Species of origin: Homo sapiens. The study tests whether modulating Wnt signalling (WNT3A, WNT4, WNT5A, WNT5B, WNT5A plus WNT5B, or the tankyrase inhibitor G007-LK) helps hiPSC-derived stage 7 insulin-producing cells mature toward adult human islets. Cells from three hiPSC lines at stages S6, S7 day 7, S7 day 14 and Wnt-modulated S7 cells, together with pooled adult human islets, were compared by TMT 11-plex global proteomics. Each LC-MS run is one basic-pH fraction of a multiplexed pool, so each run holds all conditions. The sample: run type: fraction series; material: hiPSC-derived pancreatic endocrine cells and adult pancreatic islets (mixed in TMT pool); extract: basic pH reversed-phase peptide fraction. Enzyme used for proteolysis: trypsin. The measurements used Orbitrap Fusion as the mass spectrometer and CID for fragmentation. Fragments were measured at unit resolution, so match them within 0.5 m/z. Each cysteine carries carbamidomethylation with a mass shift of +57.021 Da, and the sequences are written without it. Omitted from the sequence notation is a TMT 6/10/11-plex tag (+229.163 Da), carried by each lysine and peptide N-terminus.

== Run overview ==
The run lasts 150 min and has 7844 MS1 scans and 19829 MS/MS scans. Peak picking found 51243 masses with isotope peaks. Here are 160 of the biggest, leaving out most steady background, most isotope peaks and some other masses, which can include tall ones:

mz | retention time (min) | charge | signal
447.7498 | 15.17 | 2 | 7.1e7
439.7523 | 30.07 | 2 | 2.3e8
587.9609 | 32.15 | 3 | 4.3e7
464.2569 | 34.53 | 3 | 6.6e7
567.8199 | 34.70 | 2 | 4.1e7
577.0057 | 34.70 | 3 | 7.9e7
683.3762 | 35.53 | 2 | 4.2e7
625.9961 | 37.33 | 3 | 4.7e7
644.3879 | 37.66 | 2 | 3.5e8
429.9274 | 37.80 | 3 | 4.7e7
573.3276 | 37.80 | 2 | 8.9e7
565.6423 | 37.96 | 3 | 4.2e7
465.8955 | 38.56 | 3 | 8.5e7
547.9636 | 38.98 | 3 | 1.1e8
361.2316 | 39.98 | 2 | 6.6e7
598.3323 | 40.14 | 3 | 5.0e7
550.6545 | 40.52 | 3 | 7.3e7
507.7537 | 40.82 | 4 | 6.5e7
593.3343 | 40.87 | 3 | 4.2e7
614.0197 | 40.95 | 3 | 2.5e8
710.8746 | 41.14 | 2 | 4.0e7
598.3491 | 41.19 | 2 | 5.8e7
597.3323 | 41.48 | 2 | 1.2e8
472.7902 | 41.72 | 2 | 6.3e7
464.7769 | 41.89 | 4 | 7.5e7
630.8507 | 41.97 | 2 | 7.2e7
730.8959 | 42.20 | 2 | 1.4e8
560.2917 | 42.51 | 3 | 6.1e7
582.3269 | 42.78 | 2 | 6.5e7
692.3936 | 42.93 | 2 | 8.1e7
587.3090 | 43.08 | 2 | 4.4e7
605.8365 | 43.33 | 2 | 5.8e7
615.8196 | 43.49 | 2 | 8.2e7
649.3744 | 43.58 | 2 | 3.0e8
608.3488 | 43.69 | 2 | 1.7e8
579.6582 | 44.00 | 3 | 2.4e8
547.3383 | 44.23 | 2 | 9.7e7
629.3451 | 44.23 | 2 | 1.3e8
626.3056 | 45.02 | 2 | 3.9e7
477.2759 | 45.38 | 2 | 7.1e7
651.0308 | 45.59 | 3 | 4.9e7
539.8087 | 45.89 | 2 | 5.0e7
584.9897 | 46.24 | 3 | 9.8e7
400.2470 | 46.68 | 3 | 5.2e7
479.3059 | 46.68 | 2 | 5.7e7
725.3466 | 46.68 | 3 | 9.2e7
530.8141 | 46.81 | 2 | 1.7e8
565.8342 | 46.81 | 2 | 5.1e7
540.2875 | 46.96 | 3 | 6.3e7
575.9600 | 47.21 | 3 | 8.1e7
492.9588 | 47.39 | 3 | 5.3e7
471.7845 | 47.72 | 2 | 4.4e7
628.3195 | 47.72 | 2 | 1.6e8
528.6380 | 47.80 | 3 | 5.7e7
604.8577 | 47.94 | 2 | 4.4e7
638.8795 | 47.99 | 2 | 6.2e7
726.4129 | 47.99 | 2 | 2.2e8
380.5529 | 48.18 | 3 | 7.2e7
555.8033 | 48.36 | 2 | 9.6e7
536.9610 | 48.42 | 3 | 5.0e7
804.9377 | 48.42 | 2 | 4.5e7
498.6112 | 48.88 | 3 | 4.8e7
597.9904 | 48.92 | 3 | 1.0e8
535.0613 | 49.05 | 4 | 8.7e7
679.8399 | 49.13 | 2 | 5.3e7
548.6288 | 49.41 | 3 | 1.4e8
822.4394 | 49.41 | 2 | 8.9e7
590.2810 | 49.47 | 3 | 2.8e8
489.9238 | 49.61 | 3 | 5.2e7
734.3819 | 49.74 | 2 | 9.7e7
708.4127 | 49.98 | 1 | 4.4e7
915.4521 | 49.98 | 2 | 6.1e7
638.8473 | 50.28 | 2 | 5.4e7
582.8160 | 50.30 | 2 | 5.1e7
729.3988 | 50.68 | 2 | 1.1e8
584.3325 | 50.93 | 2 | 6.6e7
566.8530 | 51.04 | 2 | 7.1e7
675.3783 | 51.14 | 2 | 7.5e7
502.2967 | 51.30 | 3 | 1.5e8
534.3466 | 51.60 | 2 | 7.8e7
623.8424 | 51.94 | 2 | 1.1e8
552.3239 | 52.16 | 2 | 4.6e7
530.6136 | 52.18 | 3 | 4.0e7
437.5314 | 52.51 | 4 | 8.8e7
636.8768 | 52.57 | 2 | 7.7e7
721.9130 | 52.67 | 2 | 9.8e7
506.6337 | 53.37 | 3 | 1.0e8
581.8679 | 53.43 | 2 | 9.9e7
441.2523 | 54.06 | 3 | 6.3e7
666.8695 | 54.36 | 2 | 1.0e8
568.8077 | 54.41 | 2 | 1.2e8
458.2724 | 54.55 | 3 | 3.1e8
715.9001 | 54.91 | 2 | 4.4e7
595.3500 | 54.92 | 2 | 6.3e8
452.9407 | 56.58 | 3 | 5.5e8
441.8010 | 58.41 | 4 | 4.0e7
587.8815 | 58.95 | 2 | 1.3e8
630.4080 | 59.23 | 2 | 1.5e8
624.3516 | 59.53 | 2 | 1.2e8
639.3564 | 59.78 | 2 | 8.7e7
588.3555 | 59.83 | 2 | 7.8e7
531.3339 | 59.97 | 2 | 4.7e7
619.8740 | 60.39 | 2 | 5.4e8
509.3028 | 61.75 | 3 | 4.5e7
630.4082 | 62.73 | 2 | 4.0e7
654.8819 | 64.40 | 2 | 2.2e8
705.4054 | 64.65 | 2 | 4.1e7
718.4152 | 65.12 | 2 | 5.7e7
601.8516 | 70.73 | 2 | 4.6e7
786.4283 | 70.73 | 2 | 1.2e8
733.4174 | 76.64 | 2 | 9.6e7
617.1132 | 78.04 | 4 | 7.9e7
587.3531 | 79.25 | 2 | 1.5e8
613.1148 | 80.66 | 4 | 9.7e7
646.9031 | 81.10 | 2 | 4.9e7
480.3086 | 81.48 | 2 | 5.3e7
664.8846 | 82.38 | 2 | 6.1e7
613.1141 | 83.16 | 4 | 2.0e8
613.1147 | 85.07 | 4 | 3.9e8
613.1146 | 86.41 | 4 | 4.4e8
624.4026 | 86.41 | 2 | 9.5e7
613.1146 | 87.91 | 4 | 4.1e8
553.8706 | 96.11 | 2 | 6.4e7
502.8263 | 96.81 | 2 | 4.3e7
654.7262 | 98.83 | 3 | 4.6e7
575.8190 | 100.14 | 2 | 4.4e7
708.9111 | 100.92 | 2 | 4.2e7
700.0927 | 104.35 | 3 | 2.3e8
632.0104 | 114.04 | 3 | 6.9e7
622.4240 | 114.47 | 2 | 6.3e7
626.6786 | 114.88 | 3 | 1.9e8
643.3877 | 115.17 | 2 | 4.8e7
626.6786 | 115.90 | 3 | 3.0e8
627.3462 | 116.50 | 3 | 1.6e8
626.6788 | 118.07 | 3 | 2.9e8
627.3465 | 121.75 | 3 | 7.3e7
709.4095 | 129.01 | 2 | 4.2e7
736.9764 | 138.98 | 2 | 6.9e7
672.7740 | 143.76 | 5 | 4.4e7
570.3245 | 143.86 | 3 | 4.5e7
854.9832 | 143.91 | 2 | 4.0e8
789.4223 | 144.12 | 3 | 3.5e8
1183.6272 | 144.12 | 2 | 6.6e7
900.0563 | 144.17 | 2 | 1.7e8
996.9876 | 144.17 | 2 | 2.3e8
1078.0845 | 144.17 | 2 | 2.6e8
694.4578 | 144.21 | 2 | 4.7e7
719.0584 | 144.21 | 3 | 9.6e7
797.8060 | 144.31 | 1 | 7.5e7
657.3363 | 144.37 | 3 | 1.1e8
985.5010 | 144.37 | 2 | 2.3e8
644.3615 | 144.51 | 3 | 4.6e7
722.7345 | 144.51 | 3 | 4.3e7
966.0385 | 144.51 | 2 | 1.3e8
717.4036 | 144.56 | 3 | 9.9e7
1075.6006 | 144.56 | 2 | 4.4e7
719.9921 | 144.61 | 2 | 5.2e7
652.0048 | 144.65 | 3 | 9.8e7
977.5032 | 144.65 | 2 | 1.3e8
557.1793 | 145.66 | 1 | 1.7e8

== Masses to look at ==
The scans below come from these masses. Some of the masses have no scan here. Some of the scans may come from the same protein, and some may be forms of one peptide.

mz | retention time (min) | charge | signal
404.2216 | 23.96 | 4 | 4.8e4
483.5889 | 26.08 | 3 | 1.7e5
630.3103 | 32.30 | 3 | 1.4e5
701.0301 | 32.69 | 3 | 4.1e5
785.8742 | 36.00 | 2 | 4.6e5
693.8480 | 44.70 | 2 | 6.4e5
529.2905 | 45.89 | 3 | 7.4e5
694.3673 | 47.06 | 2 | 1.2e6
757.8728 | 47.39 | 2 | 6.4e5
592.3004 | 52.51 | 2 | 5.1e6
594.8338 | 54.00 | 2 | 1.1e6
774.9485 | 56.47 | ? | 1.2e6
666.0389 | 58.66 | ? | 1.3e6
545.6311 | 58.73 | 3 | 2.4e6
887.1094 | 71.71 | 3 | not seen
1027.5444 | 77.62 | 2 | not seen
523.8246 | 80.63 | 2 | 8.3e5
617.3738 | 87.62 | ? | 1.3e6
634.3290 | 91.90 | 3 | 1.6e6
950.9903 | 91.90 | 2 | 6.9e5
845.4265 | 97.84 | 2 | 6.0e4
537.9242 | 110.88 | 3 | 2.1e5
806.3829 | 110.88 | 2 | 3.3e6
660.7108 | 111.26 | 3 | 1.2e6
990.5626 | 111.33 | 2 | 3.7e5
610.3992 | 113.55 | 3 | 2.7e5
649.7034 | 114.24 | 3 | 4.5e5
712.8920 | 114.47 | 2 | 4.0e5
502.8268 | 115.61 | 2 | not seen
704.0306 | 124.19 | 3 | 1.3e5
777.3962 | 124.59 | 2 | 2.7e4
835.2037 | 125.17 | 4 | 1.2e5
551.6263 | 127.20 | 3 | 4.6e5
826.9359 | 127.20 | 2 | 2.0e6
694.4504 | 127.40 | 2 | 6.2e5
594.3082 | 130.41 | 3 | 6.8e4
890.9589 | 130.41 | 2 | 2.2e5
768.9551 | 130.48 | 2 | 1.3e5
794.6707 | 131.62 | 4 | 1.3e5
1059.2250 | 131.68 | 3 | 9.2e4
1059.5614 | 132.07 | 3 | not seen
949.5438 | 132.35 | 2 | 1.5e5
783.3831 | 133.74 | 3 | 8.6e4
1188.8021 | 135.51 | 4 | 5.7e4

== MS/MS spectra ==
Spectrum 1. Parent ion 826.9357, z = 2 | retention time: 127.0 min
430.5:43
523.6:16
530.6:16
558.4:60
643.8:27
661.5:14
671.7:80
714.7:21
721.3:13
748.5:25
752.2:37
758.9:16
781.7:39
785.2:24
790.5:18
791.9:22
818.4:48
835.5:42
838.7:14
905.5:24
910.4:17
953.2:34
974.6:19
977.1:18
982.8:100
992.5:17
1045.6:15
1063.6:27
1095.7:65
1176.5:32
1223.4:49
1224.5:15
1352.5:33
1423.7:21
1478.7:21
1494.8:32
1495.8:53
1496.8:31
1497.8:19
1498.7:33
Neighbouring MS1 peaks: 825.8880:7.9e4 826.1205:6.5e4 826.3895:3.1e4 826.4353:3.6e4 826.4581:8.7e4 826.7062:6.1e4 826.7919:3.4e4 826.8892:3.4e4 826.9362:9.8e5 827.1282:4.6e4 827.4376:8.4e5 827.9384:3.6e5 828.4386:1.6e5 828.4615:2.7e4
Suggested sequence: AEQLFSSALCAAR (confidence 99%)
Protein: Chronophin (PDXP, Q96GD0)
Matched peaks:
- 661.5: y6
- 748.5: y7
- 835.5: y8
- 982.8: y9
- 1095.7: y10
- 1223.4: y11
- 1352.5: y12
- 430.5: b2
- 558.4: b3
- 671.7: b4
- 905.5: b6
- 992.5: b7
- 1063.6: b8
- 1176.5: b9
- 1478.7: b12
- 974.6: b7-H2O
- 1045.6: b8-H2O
- 530.6: a3
- 790.5: a5
- 1224.5: y11 isotope

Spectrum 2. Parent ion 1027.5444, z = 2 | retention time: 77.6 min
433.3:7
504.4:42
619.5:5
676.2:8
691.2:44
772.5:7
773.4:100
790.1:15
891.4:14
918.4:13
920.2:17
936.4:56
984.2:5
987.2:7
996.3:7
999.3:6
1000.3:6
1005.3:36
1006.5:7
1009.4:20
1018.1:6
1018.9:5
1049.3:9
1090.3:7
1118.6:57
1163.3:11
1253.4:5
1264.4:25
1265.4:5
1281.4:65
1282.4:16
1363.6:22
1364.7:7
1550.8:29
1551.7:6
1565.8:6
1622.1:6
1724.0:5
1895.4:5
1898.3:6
Suggested sequence: TSASDVTNIYPGDAGK (confidence 99%)
Protein: Rab3 GTPase-activating protein catalytic subunit (RAB3GAP1, Q15042)
Matched peaks:
- 433.3: y2
- 504.4: y3
- 676.2: y5
- 773.4: y6
- 936.4: y7
- 1049.3: y8
- 1163.3: y9
- 1363.6: y11
- 1565.8: y13
- 1724.0: y15
- 691.2: b5
- 790.1: b6
- 891.4: b7
- 1005.3: b8
- 1118.6: b9
- 1281.4: b10
- 1550.8: b13
- 918.4: y7-H2O
- 772.5: b6-H2O
- 987.2: b8-H2O
- 1253.4: a10
- 1264.4: y10 or b10-NH3
- 1282.4: b10 isotope
- 1364.7: y11 isotope
- 1551.7: b13 isotope

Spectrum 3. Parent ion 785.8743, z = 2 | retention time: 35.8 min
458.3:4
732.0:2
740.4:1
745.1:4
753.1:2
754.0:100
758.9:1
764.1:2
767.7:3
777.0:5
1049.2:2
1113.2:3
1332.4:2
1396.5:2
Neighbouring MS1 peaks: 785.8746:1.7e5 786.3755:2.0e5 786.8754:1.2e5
Suggested sequence: LDTM(+15.99)NTTCVDR (confidence 60%)
Protein: Nuclear cap-binding protein subunit 1 (NCBP1, Q09161), if the peptide is right
Matched peaks:
- 1113.2: y9
- 458.3: b2
- 1396.5: b10
- 777.0: p-H2O²⁺

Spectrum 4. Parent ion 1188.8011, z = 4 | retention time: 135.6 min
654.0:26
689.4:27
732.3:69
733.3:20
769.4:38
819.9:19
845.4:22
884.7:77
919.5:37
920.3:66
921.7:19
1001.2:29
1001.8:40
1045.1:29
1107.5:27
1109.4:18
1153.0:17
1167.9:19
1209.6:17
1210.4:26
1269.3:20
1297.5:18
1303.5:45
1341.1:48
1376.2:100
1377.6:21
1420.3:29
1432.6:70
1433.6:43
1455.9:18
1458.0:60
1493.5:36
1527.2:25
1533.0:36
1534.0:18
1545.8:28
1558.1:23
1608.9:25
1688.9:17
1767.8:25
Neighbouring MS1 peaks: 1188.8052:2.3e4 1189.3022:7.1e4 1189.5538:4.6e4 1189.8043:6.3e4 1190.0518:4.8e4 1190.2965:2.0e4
Suggested sequence: TKLECESACTEAYSQSDEQYACHLGCQNQLPFAELR (confidence 99%)
Protein: Transmembrane protein 59 (TMEM59, Q9BXS4)
Matched peaks:
- 732.3: y6
- 845.4: y7
- 1432.6: y12
- 1545.8: y13
- 921.7: y15²⁺
- 1167.9: y19²⁺
- 1376.2: y23²⁺
- 1458.0: y24²⁺
- 1493.5: y25²⁺
- 1558.1: y26²⁺
- 654.0: b7²⁺
- 1377.6: b8
- 689.4: b8²⁺
- 769.4: b9²⁺
- 819.9: b10²⁺
- 1767.8: b11
- 884.7: b11²⁺
- 920.3: b12²⁺
- 1001.8: b13²⁺
- 1045.1: b14²⁺
- 1109.4: b15²⁺
- 1153.0: b16²⁺
- 1210.4: b17²⁺
- 1420.3: b20²⁺
- 1455.9: b21²⁺
- 1107.5: b24³⁺
- 1303.5: b29³⁺
- 1341.1: b30³⁺
- 733.3: y6 isotope
- 1433.6: y12 isotope

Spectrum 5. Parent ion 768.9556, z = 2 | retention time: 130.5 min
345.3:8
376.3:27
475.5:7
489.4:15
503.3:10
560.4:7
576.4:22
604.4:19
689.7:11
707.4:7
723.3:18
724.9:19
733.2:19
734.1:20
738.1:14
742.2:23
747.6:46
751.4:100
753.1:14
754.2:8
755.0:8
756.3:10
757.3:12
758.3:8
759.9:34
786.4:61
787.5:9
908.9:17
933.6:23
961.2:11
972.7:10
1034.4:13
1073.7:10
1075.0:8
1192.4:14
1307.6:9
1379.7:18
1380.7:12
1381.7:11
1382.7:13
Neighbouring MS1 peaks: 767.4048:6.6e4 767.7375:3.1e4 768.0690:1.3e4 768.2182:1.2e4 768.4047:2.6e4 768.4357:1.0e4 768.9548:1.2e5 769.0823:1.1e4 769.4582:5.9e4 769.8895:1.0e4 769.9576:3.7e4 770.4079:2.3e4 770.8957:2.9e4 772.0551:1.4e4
Suggested sequence: DGTTFPLSLK (confidence 99%)
Protein: PAS domain-containing serine/threonine-protein kinase (PASK, Q96RG2)
Matched peaks:
- 376.3: y1
- 489.4: y2
- 576.4: y3
- 786.4: y5
- 933.6: y6
- 345.3: b1
- 503.3: b3
- 604.4: b4
- 751.4: b5
- 759.9: p-H2O²⁺
- 787.5: y5 isotope

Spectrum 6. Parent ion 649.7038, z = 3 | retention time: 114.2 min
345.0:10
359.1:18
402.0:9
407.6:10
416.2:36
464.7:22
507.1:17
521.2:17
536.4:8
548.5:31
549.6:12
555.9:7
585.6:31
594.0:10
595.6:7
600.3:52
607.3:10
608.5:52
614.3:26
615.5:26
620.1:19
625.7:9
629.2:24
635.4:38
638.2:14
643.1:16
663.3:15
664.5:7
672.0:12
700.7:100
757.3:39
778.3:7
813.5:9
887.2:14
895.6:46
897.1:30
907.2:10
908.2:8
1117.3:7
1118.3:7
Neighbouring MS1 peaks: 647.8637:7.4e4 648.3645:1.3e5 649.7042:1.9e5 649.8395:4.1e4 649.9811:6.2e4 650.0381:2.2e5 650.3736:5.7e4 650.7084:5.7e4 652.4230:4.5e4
Suggested sequence: KENPIEDDLIFR (confidence 99%)
Protein: Tripartite motif-containing protein 2 (TRIM2, Q9C040)
Matched peaks:
- 548.5: y4
- 663.3: y5
- 778.3: y6
- 907.2: y7
- 359.1: b2²⁺
- 416.2: b3²⁺
- 464.7: b4²⁺
- 521.2: b5²⁺
- 585.6: b6²⁺
- 643.1: b7²⁺
- 700.7: b8²⁺
- 757.3: b9²⁺
- 887.2: b11²⁺
- 672.0: y11-H2O²⁺
- 813.5: b10²⁺ or b3-NH3
- 549.6: y4 isotope

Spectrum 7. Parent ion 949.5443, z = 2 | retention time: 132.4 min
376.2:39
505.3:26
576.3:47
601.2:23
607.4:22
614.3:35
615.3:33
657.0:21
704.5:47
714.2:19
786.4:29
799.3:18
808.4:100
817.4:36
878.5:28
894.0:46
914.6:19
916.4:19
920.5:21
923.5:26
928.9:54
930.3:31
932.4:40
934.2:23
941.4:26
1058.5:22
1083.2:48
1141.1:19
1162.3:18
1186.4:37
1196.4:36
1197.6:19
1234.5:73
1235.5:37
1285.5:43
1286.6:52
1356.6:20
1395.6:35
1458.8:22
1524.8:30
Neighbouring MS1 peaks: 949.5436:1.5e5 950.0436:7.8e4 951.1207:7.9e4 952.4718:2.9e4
Suggested sequence: no confident match

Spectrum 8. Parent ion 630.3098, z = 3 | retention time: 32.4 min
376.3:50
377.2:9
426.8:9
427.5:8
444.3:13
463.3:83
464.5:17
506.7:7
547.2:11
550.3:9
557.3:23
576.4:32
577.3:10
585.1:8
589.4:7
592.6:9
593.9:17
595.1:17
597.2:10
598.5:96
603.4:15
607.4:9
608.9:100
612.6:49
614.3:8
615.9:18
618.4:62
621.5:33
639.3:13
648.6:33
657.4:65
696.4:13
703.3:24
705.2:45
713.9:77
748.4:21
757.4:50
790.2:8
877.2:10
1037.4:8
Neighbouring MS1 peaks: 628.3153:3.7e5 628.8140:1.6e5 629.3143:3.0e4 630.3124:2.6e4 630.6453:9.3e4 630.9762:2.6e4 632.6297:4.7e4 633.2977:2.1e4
Suggested sequence: SANSNSSCM(+15.99)ELSK (confidence 99%)
Protein: Phosphoribosyl pyrophosphate synthase-associated protein 2 (PRPSAP2, O60256)
Matched peaks:
- 376.3: y1
- 463.3: y2
- 576.4: y3
- 426.8: y5²⁺
- 506.7: y6²⁺
- 550.3: y7²⁺
- 593.9: y8²⁺
- 589.4: b4
- 703.3: b5
- 1037.4: b8
- 592.6: b9²⁺
- 657.4: b10²⁺
- 713.9: b11²⁺
- 757.4: b12²⁺
- 748.4: b12-H2O²⁺
- 377.2: y1 isotope
- 577.3: y3 isotope

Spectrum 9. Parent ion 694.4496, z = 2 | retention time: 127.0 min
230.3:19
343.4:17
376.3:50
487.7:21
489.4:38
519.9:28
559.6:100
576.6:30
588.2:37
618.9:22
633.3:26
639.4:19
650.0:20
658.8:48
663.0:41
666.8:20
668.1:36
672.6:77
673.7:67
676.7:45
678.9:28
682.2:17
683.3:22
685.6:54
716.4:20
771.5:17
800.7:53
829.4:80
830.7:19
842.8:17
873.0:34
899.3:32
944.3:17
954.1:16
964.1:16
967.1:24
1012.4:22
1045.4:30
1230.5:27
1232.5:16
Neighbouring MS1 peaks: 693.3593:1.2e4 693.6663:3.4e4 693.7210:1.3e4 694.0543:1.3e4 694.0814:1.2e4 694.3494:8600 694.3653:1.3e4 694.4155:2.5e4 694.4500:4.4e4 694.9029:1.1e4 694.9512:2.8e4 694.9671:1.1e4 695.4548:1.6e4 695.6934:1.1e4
Suggested sequence: LTDLQVIK (confidence 99%)
Protein: Nesprin-2 (SYNE2, Q8WXH0)
Matched peaks:
- 376.3: y1
- 489.4: y2
- 588.2: y3
- 716.4: y4
- 829.4: y5
- 944.3: y6
- 1045.4: y7
- 343.4: b1
- 899.3: b6
- 1012.4: b7
- 685.6: p-H2O²⁺

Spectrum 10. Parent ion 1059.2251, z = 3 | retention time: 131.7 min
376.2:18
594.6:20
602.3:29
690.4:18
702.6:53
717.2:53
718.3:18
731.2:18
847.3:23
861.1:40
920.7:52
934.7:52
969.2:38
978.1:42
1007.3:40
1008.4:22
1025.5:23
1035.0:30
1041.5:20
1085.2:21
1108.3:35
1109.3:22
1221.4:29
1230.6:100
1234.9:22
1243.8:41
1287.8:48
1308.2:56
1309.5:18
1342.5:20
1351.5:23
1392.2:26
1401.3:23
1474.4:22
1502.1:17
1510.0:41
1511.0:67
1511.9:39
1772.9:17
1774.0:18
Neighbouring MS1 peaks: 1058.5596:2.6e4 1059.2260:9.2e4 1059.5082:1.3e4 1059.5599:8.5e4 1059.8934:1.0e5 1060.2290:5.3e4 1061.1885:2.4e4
Suggested sequence: GEADDLKSEGPYFSLTSTEQSVK (confidence 99%)
Protein: Nidogen-2 (NID2, Q14112)
Matched peaks:
- 376.2: y1
- 690.4: y4
- 1007.3: y7
- 1108.3: y8
- 1221.4: y9
- 1772.9: y14
- 1230.6: y18²⁺
- 1287.8: y19²⁺
- 920.7: y21³⁺
- 602.3: b4
- 717.2: b5
- 594.6: b7²⁺
- 702.6: b9²⁺
- 731.2: b10²⁺
- 861.1: b12²⁺
- 934.7: b13²⁺
- 978.1: b14²⁺
- 1035.0: b15²⁺
- 1085.2: b16²⁺
- 1243.8: b19²⁺
- 1351.5: b21²⁺
- 1025.5: b15-H2O²⁺
- 1234.9: b19-NH3²⁺ or b19-H2O²⁺
- 1342.5: b21-NH3²⁺ or b21-H2O²⁺
- 1392.2: b22-NH3²⁺ or b22-H2O²⁺
- 718.3: b5 isotope
- 1008.4: y7 isotope
- 1109.3: y8 isotope
- 1774.0: y14 isotope

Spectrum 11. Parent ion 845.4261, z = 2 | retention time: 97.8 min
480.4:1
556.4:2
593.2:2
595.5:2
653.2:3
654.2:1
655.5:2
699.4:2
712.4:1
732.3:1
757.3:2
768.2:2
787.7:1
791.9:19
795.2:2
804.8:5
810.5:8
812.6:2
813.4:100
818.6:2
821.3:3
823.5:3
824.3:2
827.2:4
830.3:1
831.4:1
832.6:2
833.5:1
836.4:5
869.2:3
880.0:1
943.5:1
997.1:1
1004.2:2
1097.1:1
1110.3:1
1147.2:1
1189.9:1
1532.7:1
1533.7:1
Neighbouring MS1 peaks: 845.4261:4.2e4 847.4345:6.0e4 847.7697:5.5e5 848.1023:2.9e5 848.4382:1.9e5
Suggested sequence: SYIFEGALGM(+15.99)SNR (confidence 90%)
Protein: Vacuolar ATPase assembly integral membrane protein VMA21 (VMA21, Q3ZAQ7)
Matched peaks:
- 821.3: y8
- 869.2: b5
- 836.4: p-H2O²⁺

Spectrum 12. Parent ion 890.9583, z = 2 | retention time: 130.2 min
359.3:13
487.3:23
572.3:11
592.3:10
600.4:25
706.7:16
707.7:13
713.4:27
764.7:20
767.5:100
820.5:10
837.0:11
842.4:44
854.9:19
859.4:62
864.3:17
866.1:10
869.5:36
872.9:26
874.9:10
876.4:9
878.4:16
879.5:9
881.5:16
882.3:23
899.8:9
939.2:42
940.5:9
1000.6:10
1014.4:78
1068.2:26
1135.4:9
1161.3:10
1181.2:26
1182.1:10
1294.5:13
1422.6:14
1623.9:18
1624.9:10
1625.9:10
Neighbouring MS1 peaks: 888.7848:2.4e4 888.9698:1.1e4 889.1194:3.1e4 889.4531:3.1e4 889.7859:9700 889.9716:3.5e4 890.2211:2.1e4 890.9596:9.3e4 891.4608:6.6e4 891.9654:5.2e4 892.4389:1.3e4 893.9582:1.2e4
Suggested sequence: EQLLEGDFTVNMR (confidence 99%)
Protein: TBC1 domain family member 13 (TBC1D13, Q9NVG8)
Matched peaks:
- 767.5: y6
- 939.2: y8
- 1068.2: y9
- 1294.5: y11
- 1422.6: y12
- 359.3: b1
- 487.3: b2
- 600.4: b3
- 713.4: b4
- 842.4: b5
- 1014.4: b7
- 1161.3: b8
- 864.3: y7-H2O
- 572.3: a3

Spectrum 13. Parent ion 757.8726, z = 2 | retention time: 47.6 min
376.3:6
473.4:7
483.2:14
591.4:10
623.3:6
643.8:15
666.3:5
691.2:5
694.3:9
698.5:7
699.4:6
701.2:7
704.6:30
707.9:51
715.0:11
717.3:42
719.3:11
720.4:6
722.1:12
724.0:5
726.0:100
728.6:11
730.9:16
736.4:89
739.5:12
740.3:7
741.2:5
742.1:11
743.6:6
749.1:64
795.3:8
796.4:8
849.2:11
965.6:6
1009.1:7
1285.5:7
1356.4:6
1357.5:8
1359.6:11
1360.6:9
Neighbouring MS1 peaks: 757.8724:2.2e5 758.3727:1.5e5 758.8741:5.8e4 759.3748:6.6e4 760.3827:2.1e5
Suggested sequence: FECPECSK (confidence 90%)
Protein: Transcription factor Sp4 (SP4, Q02446)
Matched peaks:
- 376.3: y1
- 623.3: y3
- 849.2: y5
- 666.3: b3
- 749.1: p-H2O²⁺

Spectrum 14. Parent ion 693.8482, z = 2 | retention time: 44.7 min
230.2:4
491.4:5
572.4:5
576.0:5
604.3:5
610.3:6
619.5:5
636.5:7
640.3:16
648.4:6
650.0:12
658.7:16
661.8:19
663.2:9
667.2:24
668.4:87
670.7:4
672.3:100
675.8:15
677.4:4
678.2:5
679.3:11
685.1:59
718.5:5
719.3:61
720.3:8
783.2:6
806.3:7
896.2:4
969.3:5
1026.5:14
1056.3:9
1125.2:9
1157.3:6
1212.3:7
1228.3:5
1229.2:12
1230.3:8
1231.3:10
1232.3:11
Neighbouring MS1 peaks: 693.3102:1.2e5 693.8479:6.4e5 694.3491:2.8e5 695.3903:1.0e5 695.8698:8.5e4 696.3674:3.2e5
Suggested sequence: TCLDSYGVSR (confidence 99%)
Protein: Protein kinase C-binding protein NELL1 (NELL1, Q92832)
Matched peaks:
- 668.4: y6
- 783.2: y7
- 896.2: y8
- 1056.3: y9
- 491.4: b2
- 604.3: b3
- 719.3: b4
- 806.3: b5
- 969.3: b6
- 1026.5: b7
- 1125.2: b8
- 1212.3: b9
- 685.1: p-H2O²⁺
- 720.3: b4 isotope

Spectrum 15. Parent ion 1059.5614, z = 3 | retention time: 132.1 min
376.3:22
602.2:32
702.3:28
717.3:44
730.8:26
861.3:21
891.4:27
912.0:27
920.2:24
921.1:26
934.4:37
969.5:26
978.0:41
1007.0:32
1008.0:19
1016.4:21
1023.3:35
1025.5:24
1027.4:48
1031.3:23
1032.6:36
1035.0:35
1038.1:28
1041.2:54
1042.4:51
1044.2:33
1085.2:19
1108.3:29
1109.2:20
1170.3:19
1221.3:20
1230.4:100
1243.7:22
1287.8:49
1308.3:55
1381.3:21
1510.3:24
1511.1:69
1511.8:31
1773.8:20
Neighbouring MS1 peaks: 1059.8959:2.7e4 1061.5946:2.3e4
Suggested sequence: GEADDLKSEGPYFSLTSTEQSVK isolated at M+1 (confidence 99%)
Protein: Nidogen-2 (NID2, Q14112)
Matched peaks:
- 376.3: y1
- 920.2: y6
- 1108.3: y8
- 1308.3: y10
- 1230.4: y18²⁺
- 1287.8: y19²⁺
- 921.1: y21³⁺
- 602.2: b4
- 717.3: b5
- 702.3: b9²⁺
- 730.8: b10²⁺
- 861.3: b12²⁺
- 934.4: b13²⁺
- 978.0: b14²⁺
- 1035.0: b15²⁺
- 1085.2: b16²⁺
- 1243.7: b19²⁺
- 1025.5: b15-H2O²⁺
- 891.4: y20-H2O³⁺ or y20-NH3³⁺
- 1221.3: y9 or y18-H2O²⁺
- 1109.2: y8 isotope

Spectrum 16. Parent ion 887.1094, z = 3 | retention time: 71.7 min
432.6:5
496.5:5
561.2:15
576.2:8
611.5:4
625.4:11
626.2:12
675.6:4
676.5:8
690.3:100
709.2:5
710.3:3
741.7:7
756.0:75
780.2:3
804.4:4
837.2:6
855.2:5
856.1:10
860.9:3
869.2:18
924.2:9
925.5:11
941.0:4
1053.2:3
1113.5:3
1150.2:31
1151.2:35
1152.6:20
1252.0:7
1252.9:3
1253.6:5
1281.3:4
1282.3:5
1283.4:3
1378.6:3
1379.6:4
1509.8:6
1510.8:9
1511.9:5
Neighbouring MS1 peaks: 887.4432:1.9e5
Suggested sequence: KIYQEEEMPESGAGSEFNR (confidence 99%)
Protein: General transcription factor IIF subunit 1 (GTF2F1, P35269)
Matched peaks:
- 709.2: y6
- 780.2: y7
- 837.2: y8
- 924.2: y9
- 1053.2: y10
- 1150.2: y11
- 576.2: y11²⁺
- 1281.3: y12
- 496.5: b4²⁺
- 561.2: b5²⁺
- 625.4: b6²⁺
- 1378.6: b7
- 690.3: b7²⁺
- 1509.8: b8

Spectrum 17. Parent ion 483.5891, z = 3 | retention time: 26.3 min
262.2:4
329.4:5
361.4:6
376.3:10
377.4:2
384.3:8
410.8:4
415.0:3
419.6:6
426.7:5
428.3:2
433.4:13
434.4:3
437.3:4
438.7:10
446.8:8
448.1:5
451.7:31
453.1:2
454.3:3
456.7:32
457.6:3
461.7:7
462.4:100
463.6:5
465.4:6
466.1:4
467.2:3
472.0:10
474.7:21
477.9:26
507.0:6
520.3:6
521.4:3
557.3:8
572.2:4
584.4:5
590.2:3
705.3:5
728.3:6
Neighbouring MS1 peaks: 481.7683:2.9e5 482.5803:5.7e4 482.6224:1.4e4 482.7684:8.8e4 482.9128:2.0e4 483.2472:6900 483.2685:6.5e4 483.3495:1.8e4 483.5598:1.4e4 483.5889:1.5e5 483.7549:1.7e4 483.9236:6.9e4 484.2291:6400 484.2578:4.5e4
Suggested sequence: VVEGNHM(+15.99)VYR (confidence 99%)
Protein: Cytohesin-2 (CYTH2, Q99418)
Matched peaks:
- 437.3: y3
- 584.4: y4
- 361.4: y5²⁺
- 446.8: y7²⁺
- 329.4: b1
- 428.3: b2
- 557.3: b3
- 433.4: b6²⁺
- 477.9: p-H2O³⁺

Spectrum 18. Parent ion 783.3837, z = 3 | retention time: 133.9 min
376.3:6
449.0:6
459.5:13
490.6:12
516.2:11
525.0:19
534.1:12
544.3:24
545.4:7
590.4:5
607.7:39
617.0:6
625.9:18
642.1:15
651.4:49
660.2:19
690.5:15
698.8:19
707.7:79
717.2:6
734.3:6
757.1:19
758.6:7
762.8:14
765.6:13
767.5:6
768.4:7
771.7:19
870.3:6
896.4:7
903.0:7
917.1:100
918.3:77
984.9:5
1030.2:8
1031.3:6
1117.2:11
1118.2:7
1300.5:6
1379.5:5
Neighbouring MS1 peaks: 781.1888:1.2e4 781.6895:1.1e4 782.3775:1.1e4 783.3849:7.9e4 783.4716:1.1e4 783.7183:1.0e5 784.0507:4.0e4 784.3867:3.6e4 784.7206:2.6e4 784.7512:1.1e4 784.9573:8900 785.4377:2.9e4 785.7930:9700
Suggested sequence: VSQPPGTTSFSLPDDWDNR (confidence 90%)
Protein: Lysine-specific demethylase 5B (KDM5B, Q9UGL1)
Matched peaks:
- 917.1: y7
- 459.5: y7²⁺
- 1030.2: y8
- 1117.2: y9
- 903.0: y16²⁺
- 544.3: b3
- 896.4: b7
- 660.2: b11²⁺
- 1300.5: b11-H2O
- 516.2: a3
- 534.1: b9-H2O²⁺ or b9-NH3²⁺
- 707.7: b12-H2O²⁺ or b12-NH3²⁺
- 545.4: b3 isotope
- 1031.3: y8 isotope
- 1118.2: y9 isotope

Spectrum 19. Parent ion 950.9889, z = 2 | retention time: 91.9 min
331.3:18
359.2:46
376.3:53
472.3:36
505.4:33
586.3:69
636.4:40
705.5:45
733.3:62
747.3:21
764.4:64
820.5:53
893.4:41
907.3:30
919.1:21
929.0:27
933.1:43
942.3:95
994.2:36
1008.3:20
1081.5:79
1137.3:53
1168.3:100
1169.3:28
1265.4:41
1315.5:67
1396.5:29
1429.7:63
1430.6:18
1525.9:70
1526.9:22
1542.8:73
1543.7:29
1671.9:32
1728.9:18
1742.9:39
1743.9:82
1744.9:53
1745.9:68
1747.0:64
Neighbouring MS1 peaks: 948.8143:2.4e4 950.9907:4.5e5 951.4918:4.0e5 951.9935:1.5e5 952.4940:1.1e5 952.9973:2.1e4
Suggested sequence: ELNFSSTEQMEK (confidence 99%)
Protein: Retinal rod rhodopsin-sensitive cGMP 3',5'-cyclic phosphodiesterase subunit delta (PDE6D, O43924)
Matched peaks:
- 376.3: y1
- 505.4: y2
- 636.4: y3
- 764.4: y4
- 893.4: y5
- 994.2: y6
- 1081.5: y7
- 1168.3: y8
- 1315.5: y9
- 1429.7: y10
- 1542.8: y11
- 359.2: b1
- 472.3: b2
- 586.3: b3
- 733.3: b4
- 820.5: b5
- 907.3: b6
- 1008.3: b7
- 1137.3: b8
- 1265.4: b9
- 1396.5: b10
- 1525.9: b11
- 747.3: y4-NH3
- 331.3: a1
- 942.3: p-H2O²⁺
- 1169.3: y8 isotope
- 1430.6: y10 isotope
- 1526.9: b11 isotope
- 1543.7: y11 isotope

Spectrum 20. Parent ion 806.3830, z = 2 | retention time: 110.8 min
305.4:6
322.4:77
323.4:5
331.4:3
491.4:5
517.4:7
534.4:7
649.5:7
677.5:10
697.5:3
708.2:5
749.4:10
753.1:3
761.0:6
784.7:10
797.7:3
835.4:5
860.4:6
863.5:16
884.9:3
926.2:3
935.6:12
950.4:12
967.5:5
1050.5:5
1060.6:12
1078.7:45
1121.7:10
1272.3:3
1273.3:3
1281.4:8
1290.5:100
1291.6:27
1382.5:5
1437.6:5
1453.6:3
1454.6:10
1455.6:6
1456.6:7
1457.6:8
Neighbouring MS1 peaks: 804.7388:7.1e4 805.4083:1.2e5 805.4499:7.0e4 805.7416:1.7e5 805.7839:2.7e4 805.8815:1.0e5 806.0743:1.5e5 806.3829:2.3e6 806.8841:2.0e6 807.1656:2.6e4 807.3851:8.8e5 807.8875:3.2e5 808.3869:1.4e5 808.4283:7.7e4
Suggested sequence: TCWWSQPDFR (confidence 99%)
Protein: Protein Wnt-3a (WNT3A, P56704)
Matched peaks:
- 322.4: y2
- 534.4: y4
- 749.4: y6
- 935.6: y7
- 1121.7: y8
- 331.4: b1
- 491.4: b2
- 677.5: b3
- 863.5: b4
- 950.4: b5
- 1078.7: b6
- 1290.5: b8
- 305.4: y2-NH3
- 517.4: y4-NH3
- 1060.6: b6-H2O
- 649.5: a3
- 835.4: a4
- 797.7: p-H2O²⁺
- 1291.6: b8 isotope

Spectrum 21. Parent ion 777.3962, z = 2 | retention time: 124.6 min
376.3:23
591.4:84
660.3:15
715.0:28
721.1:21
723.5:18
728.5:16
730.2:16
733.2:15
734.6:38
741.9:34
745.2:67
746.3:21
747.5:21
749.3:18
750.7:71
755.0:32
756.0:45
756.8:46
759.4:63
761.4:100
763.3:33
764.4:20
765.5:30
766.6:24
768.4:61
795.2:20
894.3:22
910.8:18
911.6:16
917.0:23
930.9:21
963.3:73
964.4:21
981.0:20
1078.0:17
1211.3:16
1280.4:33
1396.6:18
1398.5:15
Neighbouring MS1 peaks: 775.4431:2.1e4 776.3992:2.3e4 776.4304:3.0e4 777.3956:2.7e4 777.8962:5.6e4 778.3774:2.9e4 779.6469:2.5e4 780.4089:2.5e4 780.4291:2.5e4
Suggested sequence: DMDGFVSGLEVR (confidence 90%)
Protein: Epidermal growth factor receptor substrate 15 (EPS15, P42566)
Matched peaks:
- 660.3: y6
- 759.4: y7
- 963.3: y9
- 591.4: b3
- 795.2: b5
- 894.3: b6
- 1280.4: b10
- 768.4: p-H2O²⁺
- 964.4: y9 isotope

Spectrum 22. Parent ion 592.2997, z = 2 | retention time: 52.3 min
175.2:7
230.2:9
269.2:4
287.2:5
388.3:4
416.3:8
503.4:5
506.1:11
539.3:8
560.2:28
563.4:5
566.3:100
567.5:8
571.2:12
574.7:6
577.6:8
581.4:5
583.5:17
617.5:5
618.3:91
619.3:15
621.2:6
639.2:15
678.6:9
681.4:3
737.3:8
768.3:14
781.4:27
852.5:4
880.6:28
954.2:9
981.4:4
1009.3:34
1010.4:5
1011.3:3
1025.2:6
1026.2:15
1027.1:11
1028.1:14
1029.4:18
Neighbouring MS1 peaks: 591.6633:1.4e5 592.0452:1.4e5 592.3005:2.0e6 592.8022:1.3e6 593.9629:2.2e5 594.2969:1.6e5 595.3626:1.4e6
Suggested sequence: WSDYVER (confidence 99%)
Protein: Paired amphipathic helix protein Sin3a (SIN3A, Q96ST3)
Matched peaks:
- 175.2: y1
- 566.3: y4
- 681.4: y5
- 768.3: y6
- 416.3: b1
- 503.4: b2
- 618.3: b3
- 781.4: b4
- 880.6: b5
- 287.2: y2-NH3
- 388.3: a1
- 852.5: a5
- 583.5: p-H2O²⁺
- 567.5: y4 isotope
- 619.3: b3 isotope

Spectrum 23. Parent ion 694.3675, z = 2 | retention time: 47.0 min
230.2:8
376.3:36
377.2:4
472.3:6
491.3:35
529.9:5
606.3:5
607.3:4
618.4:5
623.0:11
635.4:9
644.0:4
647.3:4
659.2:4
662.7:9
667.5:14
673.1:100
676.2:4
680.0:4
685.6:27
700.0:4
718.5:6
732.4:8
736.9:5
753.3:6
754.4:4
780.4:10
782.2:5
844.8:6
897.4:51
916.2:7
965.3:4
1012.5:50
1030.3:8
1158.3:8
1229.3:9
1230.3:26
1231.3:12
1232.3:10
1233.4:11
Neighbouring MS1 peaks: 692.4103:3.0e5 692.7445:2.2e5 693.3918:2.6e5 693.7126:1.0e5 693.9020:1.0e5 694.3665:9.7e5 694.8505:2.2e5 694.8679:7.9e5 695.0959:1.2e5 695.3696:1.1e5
Suggested sequence: M(+15.99)DNTTFGK (confidence 50%)
Protein: Protein TANC2 (TANC2, Q9HCD6), if the peptide is right
Matched peaks:
- 376.3: y1
- 606.3: b3
- 1012.5: b7
- 780.4: a5
- 685.6: p-H2O²⁺

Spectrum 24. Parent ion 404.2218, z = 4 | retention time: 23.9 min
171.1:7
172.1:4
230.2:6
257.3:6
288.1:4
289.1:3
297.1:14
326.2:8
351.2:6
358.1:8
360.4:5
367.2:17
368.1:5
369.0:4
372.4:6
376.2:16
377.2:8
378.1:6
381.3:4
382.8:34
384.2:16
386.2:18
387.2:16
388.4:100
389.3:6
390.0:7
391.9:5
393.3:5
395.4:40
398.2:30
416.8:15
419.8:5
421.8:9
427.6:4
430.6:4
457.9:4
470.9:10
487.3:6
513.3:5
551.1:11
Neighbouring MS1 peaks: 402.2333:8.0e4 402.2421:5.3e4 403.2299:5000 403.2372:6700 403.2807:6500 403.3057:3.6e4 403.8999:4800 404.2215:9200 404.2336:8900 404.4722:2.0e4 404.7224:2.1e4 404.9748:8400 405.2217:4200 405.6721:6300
Suggested sequence: HM(+15.99)CSVLQHK (confidence 99%)
Protein: Leucine-rich repeat flightless-interacting protein 2 (LRRFIP2, Q9Y608)
Matched peaks:
- 376.2: y1
- 513.3: y2
- 470.9: y6²⁺
- 416.8: y8³⁺
- 367.2: b1
- 381.3: b4²⁺
- 487.3: b6²⁺
- 421.8: b5-H2O²⁺
- 551.1: y7²⁺ or b7²⁺
- 368.1: b1 isotope

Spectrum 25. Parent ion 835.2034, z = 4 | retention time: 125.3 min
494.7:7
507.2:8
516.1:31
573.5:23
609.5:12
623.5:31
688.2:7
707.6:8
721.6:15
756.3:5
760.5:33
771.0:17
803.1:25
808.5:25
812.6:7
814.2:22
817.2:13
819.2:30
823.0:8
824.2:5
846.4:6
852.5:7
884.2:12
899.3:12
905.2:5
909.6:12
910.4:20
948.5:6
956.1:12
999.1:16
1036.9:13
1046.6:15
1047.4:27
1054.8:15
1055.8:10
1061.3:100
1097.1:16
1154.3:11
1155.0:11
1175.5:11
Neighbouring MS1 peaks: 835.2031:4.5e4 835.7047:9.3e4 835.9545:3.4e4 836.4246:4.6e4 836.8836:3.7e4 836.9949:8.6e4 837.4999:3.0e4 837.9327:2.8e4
Suggested sequence: IESELSKPVVYDVCDDQEIQKR (confidence 99%)
Protein: Nesprin-2 (SYNE2, Q8WXH0)
Matched peaks:
- 516.1: y6²⁺
- 573.5: y7²⁺
- 760.5: y10²⁺
- 899.3: y12²⁺
- 1047.4: y15²⁺
- 688.2: b4
- 623.5: b7²⁺
- 721.6: b9²⁺
- 771.0: b10²⁺
- 852.5: b11²⁺
- 910.4: b12²⁺
- 1097.1: b15²⁺
- 1155.0: b16²⁺

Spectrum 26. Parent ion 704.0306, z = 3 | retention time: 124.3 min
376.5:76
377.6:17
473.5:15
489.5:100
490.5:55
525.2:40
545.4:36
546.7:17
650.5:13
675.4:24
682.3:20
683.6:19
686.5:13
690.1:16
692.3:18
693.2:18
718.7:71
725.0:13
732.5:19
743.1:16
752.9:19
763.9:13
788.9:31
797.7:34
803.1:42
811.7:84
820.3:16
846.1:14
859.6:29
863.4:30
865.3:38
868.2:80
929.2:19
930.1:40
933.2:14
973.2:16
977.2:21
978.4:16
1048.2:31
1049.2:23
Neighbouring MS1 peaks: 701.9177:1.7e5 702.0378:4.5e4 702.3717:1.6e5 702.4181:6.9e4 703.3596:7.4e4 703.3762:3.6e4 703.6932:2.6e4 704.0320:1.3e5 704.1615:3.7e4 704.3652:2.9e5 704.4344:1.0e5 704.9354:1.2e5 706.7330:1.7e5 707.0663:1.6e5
Suggested sequence: TWACSNVSENGWLK (confidence 99%)
Protein: Epithelial membrane protein 3 (EMP3, P54852)
Matched peaks:
- 376.5: y1
- 489.5: y2
- 675.4: y3
- 732.5: y4
- 682.3: y10²⁺
- 797.7: y12²⁺
- 525.2: b7²⁺
- 690.1: b10²⁺
- 718.7: b11²⁺
- 811.7: b12²⁺
- 868.2: b13²⁺
- 752.9: y11-H2O²⁺
- 377.6: y1 isotope

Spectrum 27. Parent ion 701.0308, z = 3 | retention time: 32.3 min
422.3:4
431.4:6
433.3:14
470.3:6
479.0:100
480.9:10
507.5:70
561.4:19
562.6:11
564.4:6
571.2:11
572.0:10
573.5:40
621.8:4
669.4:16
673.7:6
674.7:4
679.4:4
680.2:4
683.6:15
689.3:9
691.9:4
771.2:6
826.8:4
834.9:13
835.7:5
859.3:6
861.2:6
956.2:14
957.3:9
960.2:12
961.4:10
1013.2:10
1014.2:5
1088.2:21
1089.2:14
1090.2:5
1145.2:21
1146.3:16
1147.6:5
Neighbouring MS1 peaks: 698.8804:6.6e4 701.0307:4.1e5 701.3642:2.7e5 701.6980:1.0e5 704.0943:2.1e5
Suggested sequence: GPM(+15.99)GSEGVQGPP(+15.99)GQQGK (confidence 55%) or GP(+15.99)MGSEGVQGPP(+15.99)GQQGK (confidence 15%)
The doubt is over which residue is modified.
Protein: Collagen alpha-6(IV) chain (COL4A6, Q14031), if the peptide is right
Matched peaks for the first candidate:
- 689.3: y4
- 956.2: y7
- 479.0: y7²⁺
- 1013.2: y8
- 507.5: y8²⁺
- 571.2: y9²⁺
- 861.2: b7
- 960.2: b8
- 480.9: b8²⁺
- 1088.2: b9
- 1145.2: b10
- 573.5: b10²⁺
- 621.8: b11²⁺
- 834.9: b15²⁺
- 957.3: y7 isotope
- 1014.2: y8 isotope
- 1089.2: b9 isotope
- 1146.3: b10 isotope

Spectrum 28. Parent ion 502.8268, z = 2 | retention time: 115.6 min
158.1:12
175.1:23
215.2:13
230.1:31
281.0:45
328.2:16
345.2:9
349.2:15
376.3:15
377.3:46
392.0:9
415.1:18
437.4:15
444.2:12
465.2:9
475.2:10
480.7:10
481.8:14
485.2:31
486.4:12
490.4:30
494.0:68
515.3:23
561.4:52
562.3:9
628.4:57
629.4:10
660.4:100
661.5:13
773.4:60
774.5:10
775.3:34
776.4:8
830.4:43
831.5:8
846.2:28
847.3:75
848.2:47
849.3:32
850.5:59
Suggested sequence: FLAVLGR (confidence 99%)
Protein: Reticulophagy regulator 3 (RETREG3, Q86VR2) (or a close relative)
Matched peaks:
- 175.1: y1
- 345.2: y3
- 444.2: y4
- 515.3: y5
- 628.4: y6
- 377.3: b1
- 490.4: b2
- 561.4: b3
- 660.4: b4
- 773.4: b5
- 830.4: b6
- 158.1: y1-NH3
- 215.2: y2-NH3
- 328.2: y3-NH3
- 349.2: a1
- 494.0: p-H2O²⁺
- 562.3: b3 isotope
- 629.4: y6 isotope
- 661.5: b4 isotope
- 774.5: b5 isotope
- 831.5: b6 isotope

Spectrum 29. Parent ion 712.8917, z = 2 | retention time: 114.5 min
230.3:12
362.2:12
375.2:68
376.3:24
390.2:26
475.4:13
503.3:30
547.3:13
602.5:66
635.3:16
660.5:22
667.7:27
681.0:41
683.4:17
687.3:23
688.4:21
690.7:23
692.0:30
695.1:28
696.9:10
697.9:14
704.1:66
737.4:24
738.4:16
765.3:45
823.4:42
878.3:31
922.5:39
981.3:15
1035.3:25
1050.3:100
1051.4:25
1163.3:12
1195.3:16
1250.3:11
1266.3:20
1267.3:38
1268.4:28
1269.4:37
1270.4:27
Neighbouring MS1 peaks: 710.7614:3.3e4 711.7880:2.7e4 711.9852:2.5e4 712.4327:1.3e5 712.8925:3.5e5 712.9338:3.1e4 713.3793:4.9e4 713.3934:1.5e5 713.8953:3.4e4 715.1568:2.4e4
Suggested sequence: CLVYLGDLSR (confidence 99%)
Protein: Nonsense-mediated mRNA decay factor SMG5 (SMG5, Q9UPR3)
Matched peaks:
- 375.2: y3
- 547.3: y5
- 660.5: y6
- 823.4: y7
- 922.5: y8
- 390.2: b1
- 503.3: b2
- 602.5: b3
- 765.3: b4
- 878.3: b5
- 362.2: a1
- 475.4: a2
- 737.4: a4
- 704.1: p-H2O²⁺
- 376.3: y3 isotope

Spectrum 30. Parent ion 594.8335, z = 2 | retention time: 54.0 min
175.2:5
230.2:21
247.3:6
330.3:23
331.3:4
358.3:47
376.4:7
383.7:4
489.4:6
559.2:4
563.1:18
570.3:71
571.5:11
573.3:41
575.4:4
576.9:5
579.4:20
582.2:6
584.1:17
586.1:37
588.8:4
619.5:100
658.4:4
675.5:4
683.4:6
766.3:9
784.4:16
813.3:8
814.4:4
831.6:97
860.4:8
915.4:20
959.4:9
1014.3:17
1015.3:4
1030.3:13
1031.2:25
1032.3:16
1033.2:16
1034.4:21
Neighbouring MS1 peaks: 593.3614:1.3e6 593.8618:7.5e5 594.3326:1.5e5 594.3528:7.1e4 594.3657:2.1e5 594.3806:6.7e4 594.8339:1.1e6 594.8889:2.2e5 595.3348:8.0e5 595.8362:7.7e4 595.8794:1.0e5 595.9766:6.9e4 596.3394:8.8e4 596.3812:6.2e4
Suggested sequence: QPDLTMVR (confidence 99%)
Protein: Gigaxonin (GAN, Q9H2C0)
Matched peaks:
- 175.2: y1
- 619.5: y5
- 831.6: y7
- 358.3: b1
- 570.3: b3
- 683.4: b4
- 784.4: b5
- 915.4: b6
- 489.4: y4-NH3
- 766.3: b5-H2O
- 330.3: a1
- 586.1: p-H2O²⁺
- 571.5: b3 isotope

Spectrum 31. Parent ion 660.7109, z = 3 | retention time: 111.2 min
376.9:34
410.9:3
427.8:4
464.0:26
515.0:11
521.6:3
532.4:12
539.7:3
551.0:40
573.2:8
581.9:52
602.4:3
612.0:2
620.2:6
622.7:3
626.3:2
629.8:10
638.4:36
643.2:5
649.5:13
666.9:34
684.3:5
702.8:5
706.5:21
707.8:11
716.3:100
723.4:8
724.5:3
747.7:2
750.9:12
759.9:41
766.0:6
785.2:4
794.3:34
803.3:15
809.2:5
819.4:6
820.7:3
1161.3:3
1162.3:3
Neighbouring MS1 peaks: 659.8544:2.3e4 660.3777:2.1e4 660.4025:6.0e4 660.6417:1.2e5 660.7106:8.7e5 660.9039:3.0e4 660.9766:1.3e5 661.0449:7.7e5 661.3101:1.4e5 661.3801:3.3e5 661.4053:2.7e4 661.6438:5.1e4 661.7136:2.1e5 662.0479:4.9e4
Suggested sequence: SGFTTPNQVLGVSSK (confidence 90%)
Protein: Microsomal triglyceride transfer protein large subunit (MTTP, P55157)
Matched peaks:
- 649.5: y4
- 706.5: y5
- 819.4: y6
- 629.8: y10²⁺
- 723.4: b5
- 820.7: b6
- 716.3: b12²⁺
- 759.9: b13²⁺
- 803.3: b14²⁺
- 515.0: y8-H2O²⁺
- 794.3: b14-H2O²⁺
- 724.5: b5 isotope

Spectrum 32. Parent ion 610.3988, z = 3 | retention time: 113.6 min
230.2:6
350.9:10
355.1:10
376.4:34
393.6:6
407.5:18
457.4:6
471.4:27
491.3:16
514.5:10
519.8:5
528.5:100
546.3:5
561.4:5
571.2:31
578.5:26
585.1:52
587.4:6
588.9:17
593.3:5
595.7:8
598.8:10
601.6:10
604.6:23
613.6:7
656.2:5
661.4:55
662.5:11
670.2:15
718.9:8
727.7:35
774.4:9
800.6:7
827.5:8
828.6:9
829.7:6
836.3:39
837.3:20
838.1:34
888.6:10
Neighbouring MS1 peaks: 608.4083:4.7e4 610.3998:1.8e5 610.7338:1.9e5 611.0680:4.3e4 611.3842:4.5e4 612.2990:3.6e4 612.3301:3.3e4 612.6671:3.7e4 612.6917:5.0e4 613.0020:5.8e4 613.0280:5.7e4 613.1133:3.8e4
Suggested sequence: KLLQNIGIDK (confidence 99%)
Protein: Zinc transporter ZIP6 (SLC39A6, Q13433)
Matched peaks:
- 376.4: y1
- 491.3: y2
- 661.4: y4
- 774.4: y5
- 888.6: y6
- 350.9: b2²⁺
- 407.5: b3²⁺
- 471.4: b4²⁺
- 528.5: b5²⁺
- 585.1: b6²⁺
- 670.2: b8²⁺
- 727.7: b9²⁺
- 662.5: y4 isotope

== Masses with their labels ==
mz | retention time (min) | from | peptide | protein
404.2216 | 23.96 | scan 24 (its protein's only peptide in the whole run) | HM(+15.99)CSVLQHK | LRRFIP2 (rests on one peptide)
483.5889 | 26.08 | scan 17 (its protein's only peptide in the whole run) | VVEGNHM(+15.99)VYR | CYTH2 (rests on one peptide)
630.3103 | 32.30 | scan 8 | SANSNSSCM(+15.99)ELSK | PRPSAP2
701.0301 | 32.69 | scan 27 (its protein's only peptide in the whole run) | GPM(+15.99)GSEGVQGPP(+15.99)GQQGK (uncertain) | COL4A6, if the peptide is right (rests on one peptide)
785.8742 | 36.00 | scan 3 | LDTM(+15.99)NTTCVDR (uncertain) | NCBP1, if the peptide is right
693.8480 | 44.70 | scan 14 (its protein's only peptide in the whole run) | TCLDSYGVSR | NELL1 (rests on one peptide)
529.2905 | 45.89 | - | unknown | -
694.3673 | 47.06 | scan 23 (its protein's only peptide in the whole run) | M(+15.99)DNTTFGK (only a guess) | TANC2, if the peptide is right (rests on one peptide)
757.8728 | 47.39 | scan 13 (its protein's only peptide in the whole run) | FECPECSK | SP4 (rests on one peptide)
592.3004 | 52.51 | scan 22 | WSDYVER | SIN3A
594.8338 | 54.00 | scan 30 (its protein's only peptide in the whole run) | QPDLTMVR | GAN (rests on one peptide)
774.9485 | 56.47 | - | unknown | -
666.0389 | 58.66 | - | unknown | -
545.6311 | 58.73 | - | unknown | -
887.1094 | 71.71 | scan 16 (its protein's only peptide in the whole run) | KIYQEEEMPESGAGSEFNR | GTF2F1 (rests on one peptide)
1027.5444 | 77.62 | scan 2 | TSASDVTNIYPGDAGK | RAB3GAP1
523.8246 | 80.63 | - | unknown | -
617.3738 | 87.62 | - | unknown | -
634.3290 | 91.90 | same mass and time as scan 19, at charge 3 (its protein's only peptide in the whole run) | ELNFSSTEQMEK | PDE6D (rests on one peptide)
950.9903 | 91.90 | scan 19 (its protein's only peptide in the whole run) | ELNFSSTEQMEK | PDE6D (rests on one peptide)
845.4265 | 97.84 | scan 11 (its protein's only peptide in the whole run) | SYIFEGALGM(+15.99)SNR | VMA21 (rests on one peptide)
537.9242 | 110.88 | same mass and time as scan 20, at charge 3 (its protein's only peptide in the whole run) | TCWWSQPDFR | WNT3A (rests on one peptide)
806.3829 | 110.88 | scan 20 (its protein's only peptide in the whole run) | TCWWSQPDFR | WNT3A (rests on one peptide)
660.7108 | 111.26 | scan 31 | SGFTTPNQVLGVSSK | MTTP
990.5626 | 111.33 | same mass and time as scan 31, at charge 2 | SGFTTPNQVLGVSSK | MTTP
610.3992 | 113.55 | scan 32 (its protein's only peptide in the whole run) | KLLQNIGIDK | SLC39A6 (rests on one peptide)
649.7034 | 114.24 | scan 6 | KENPIEDDLIFR | TRIM2
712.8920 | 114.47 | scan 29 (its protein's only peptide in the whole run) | CLVYLGDLSR | SMG5 (rests on one peptide)
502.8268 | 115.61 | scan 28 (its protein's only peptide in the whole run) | FLAVLGR | RETREG3 (or a close relative) (rests on one peptide)
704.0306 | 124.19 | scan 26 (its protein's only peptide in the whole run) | TWACSNVSENGWLK | EMP3 (rests on one peptide)
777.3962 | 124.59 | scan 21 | DMDGFVSGLEVR | EPS15
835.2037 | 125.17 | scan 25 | IESELSKPVVYDVCDDQEIQKR | SYNE2
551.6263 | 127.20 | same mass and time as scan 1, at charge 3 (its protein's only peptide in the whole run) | AEQLFSSALCAAR | PDXP (rests on one peptide)
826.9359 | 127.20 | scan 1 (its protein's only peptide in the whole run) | AEQLFSSALCAAR | PDXP (rests on one peptide)
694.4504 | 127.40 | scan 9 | LTDLQVIK | SYNE2
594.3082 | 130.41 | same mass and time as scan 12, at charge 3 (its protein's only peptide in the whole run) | EQLLEGDFTVNMR | TBC1D13 (rests on one peptide)
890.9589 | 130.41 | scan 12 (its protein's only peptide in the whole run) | EQLLEGDFTVNMR | TBC1D13 (rests on one peptide)
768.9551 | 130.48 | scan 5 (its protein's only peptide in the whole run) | DGTTFPLSLK | PASK (rests on one peptide)
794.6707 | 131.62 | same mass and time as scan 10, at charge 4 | GEADDLKSEGPYFSLTSTEQSVK | NID2
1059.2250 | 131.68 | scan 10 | GEADDLKSEGPYFSLTSTEQSVK | NID2
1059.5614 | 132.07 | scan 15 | GEADDLKSEGPYFSLTSTEQSVK isolated at M+1 | NID2
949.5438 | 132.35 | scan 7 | unknown | -
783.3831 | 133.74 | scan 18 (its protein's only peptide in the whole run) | VSQPPGTTSFSLPDDWDNR | KDM5B (rests on one peptide)
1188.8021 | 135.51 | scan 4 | TKLECESACTEAYSQSDEQYACHLGCQNQLPFAELR | TMEM59

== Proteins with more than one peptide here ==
- Scans 9 and 25: 2 peptides of Nesprin-2 (SYNE2, Q8WXH0). These scans cover residues 1156-1163 and 6041-6062 of its 6885 residues.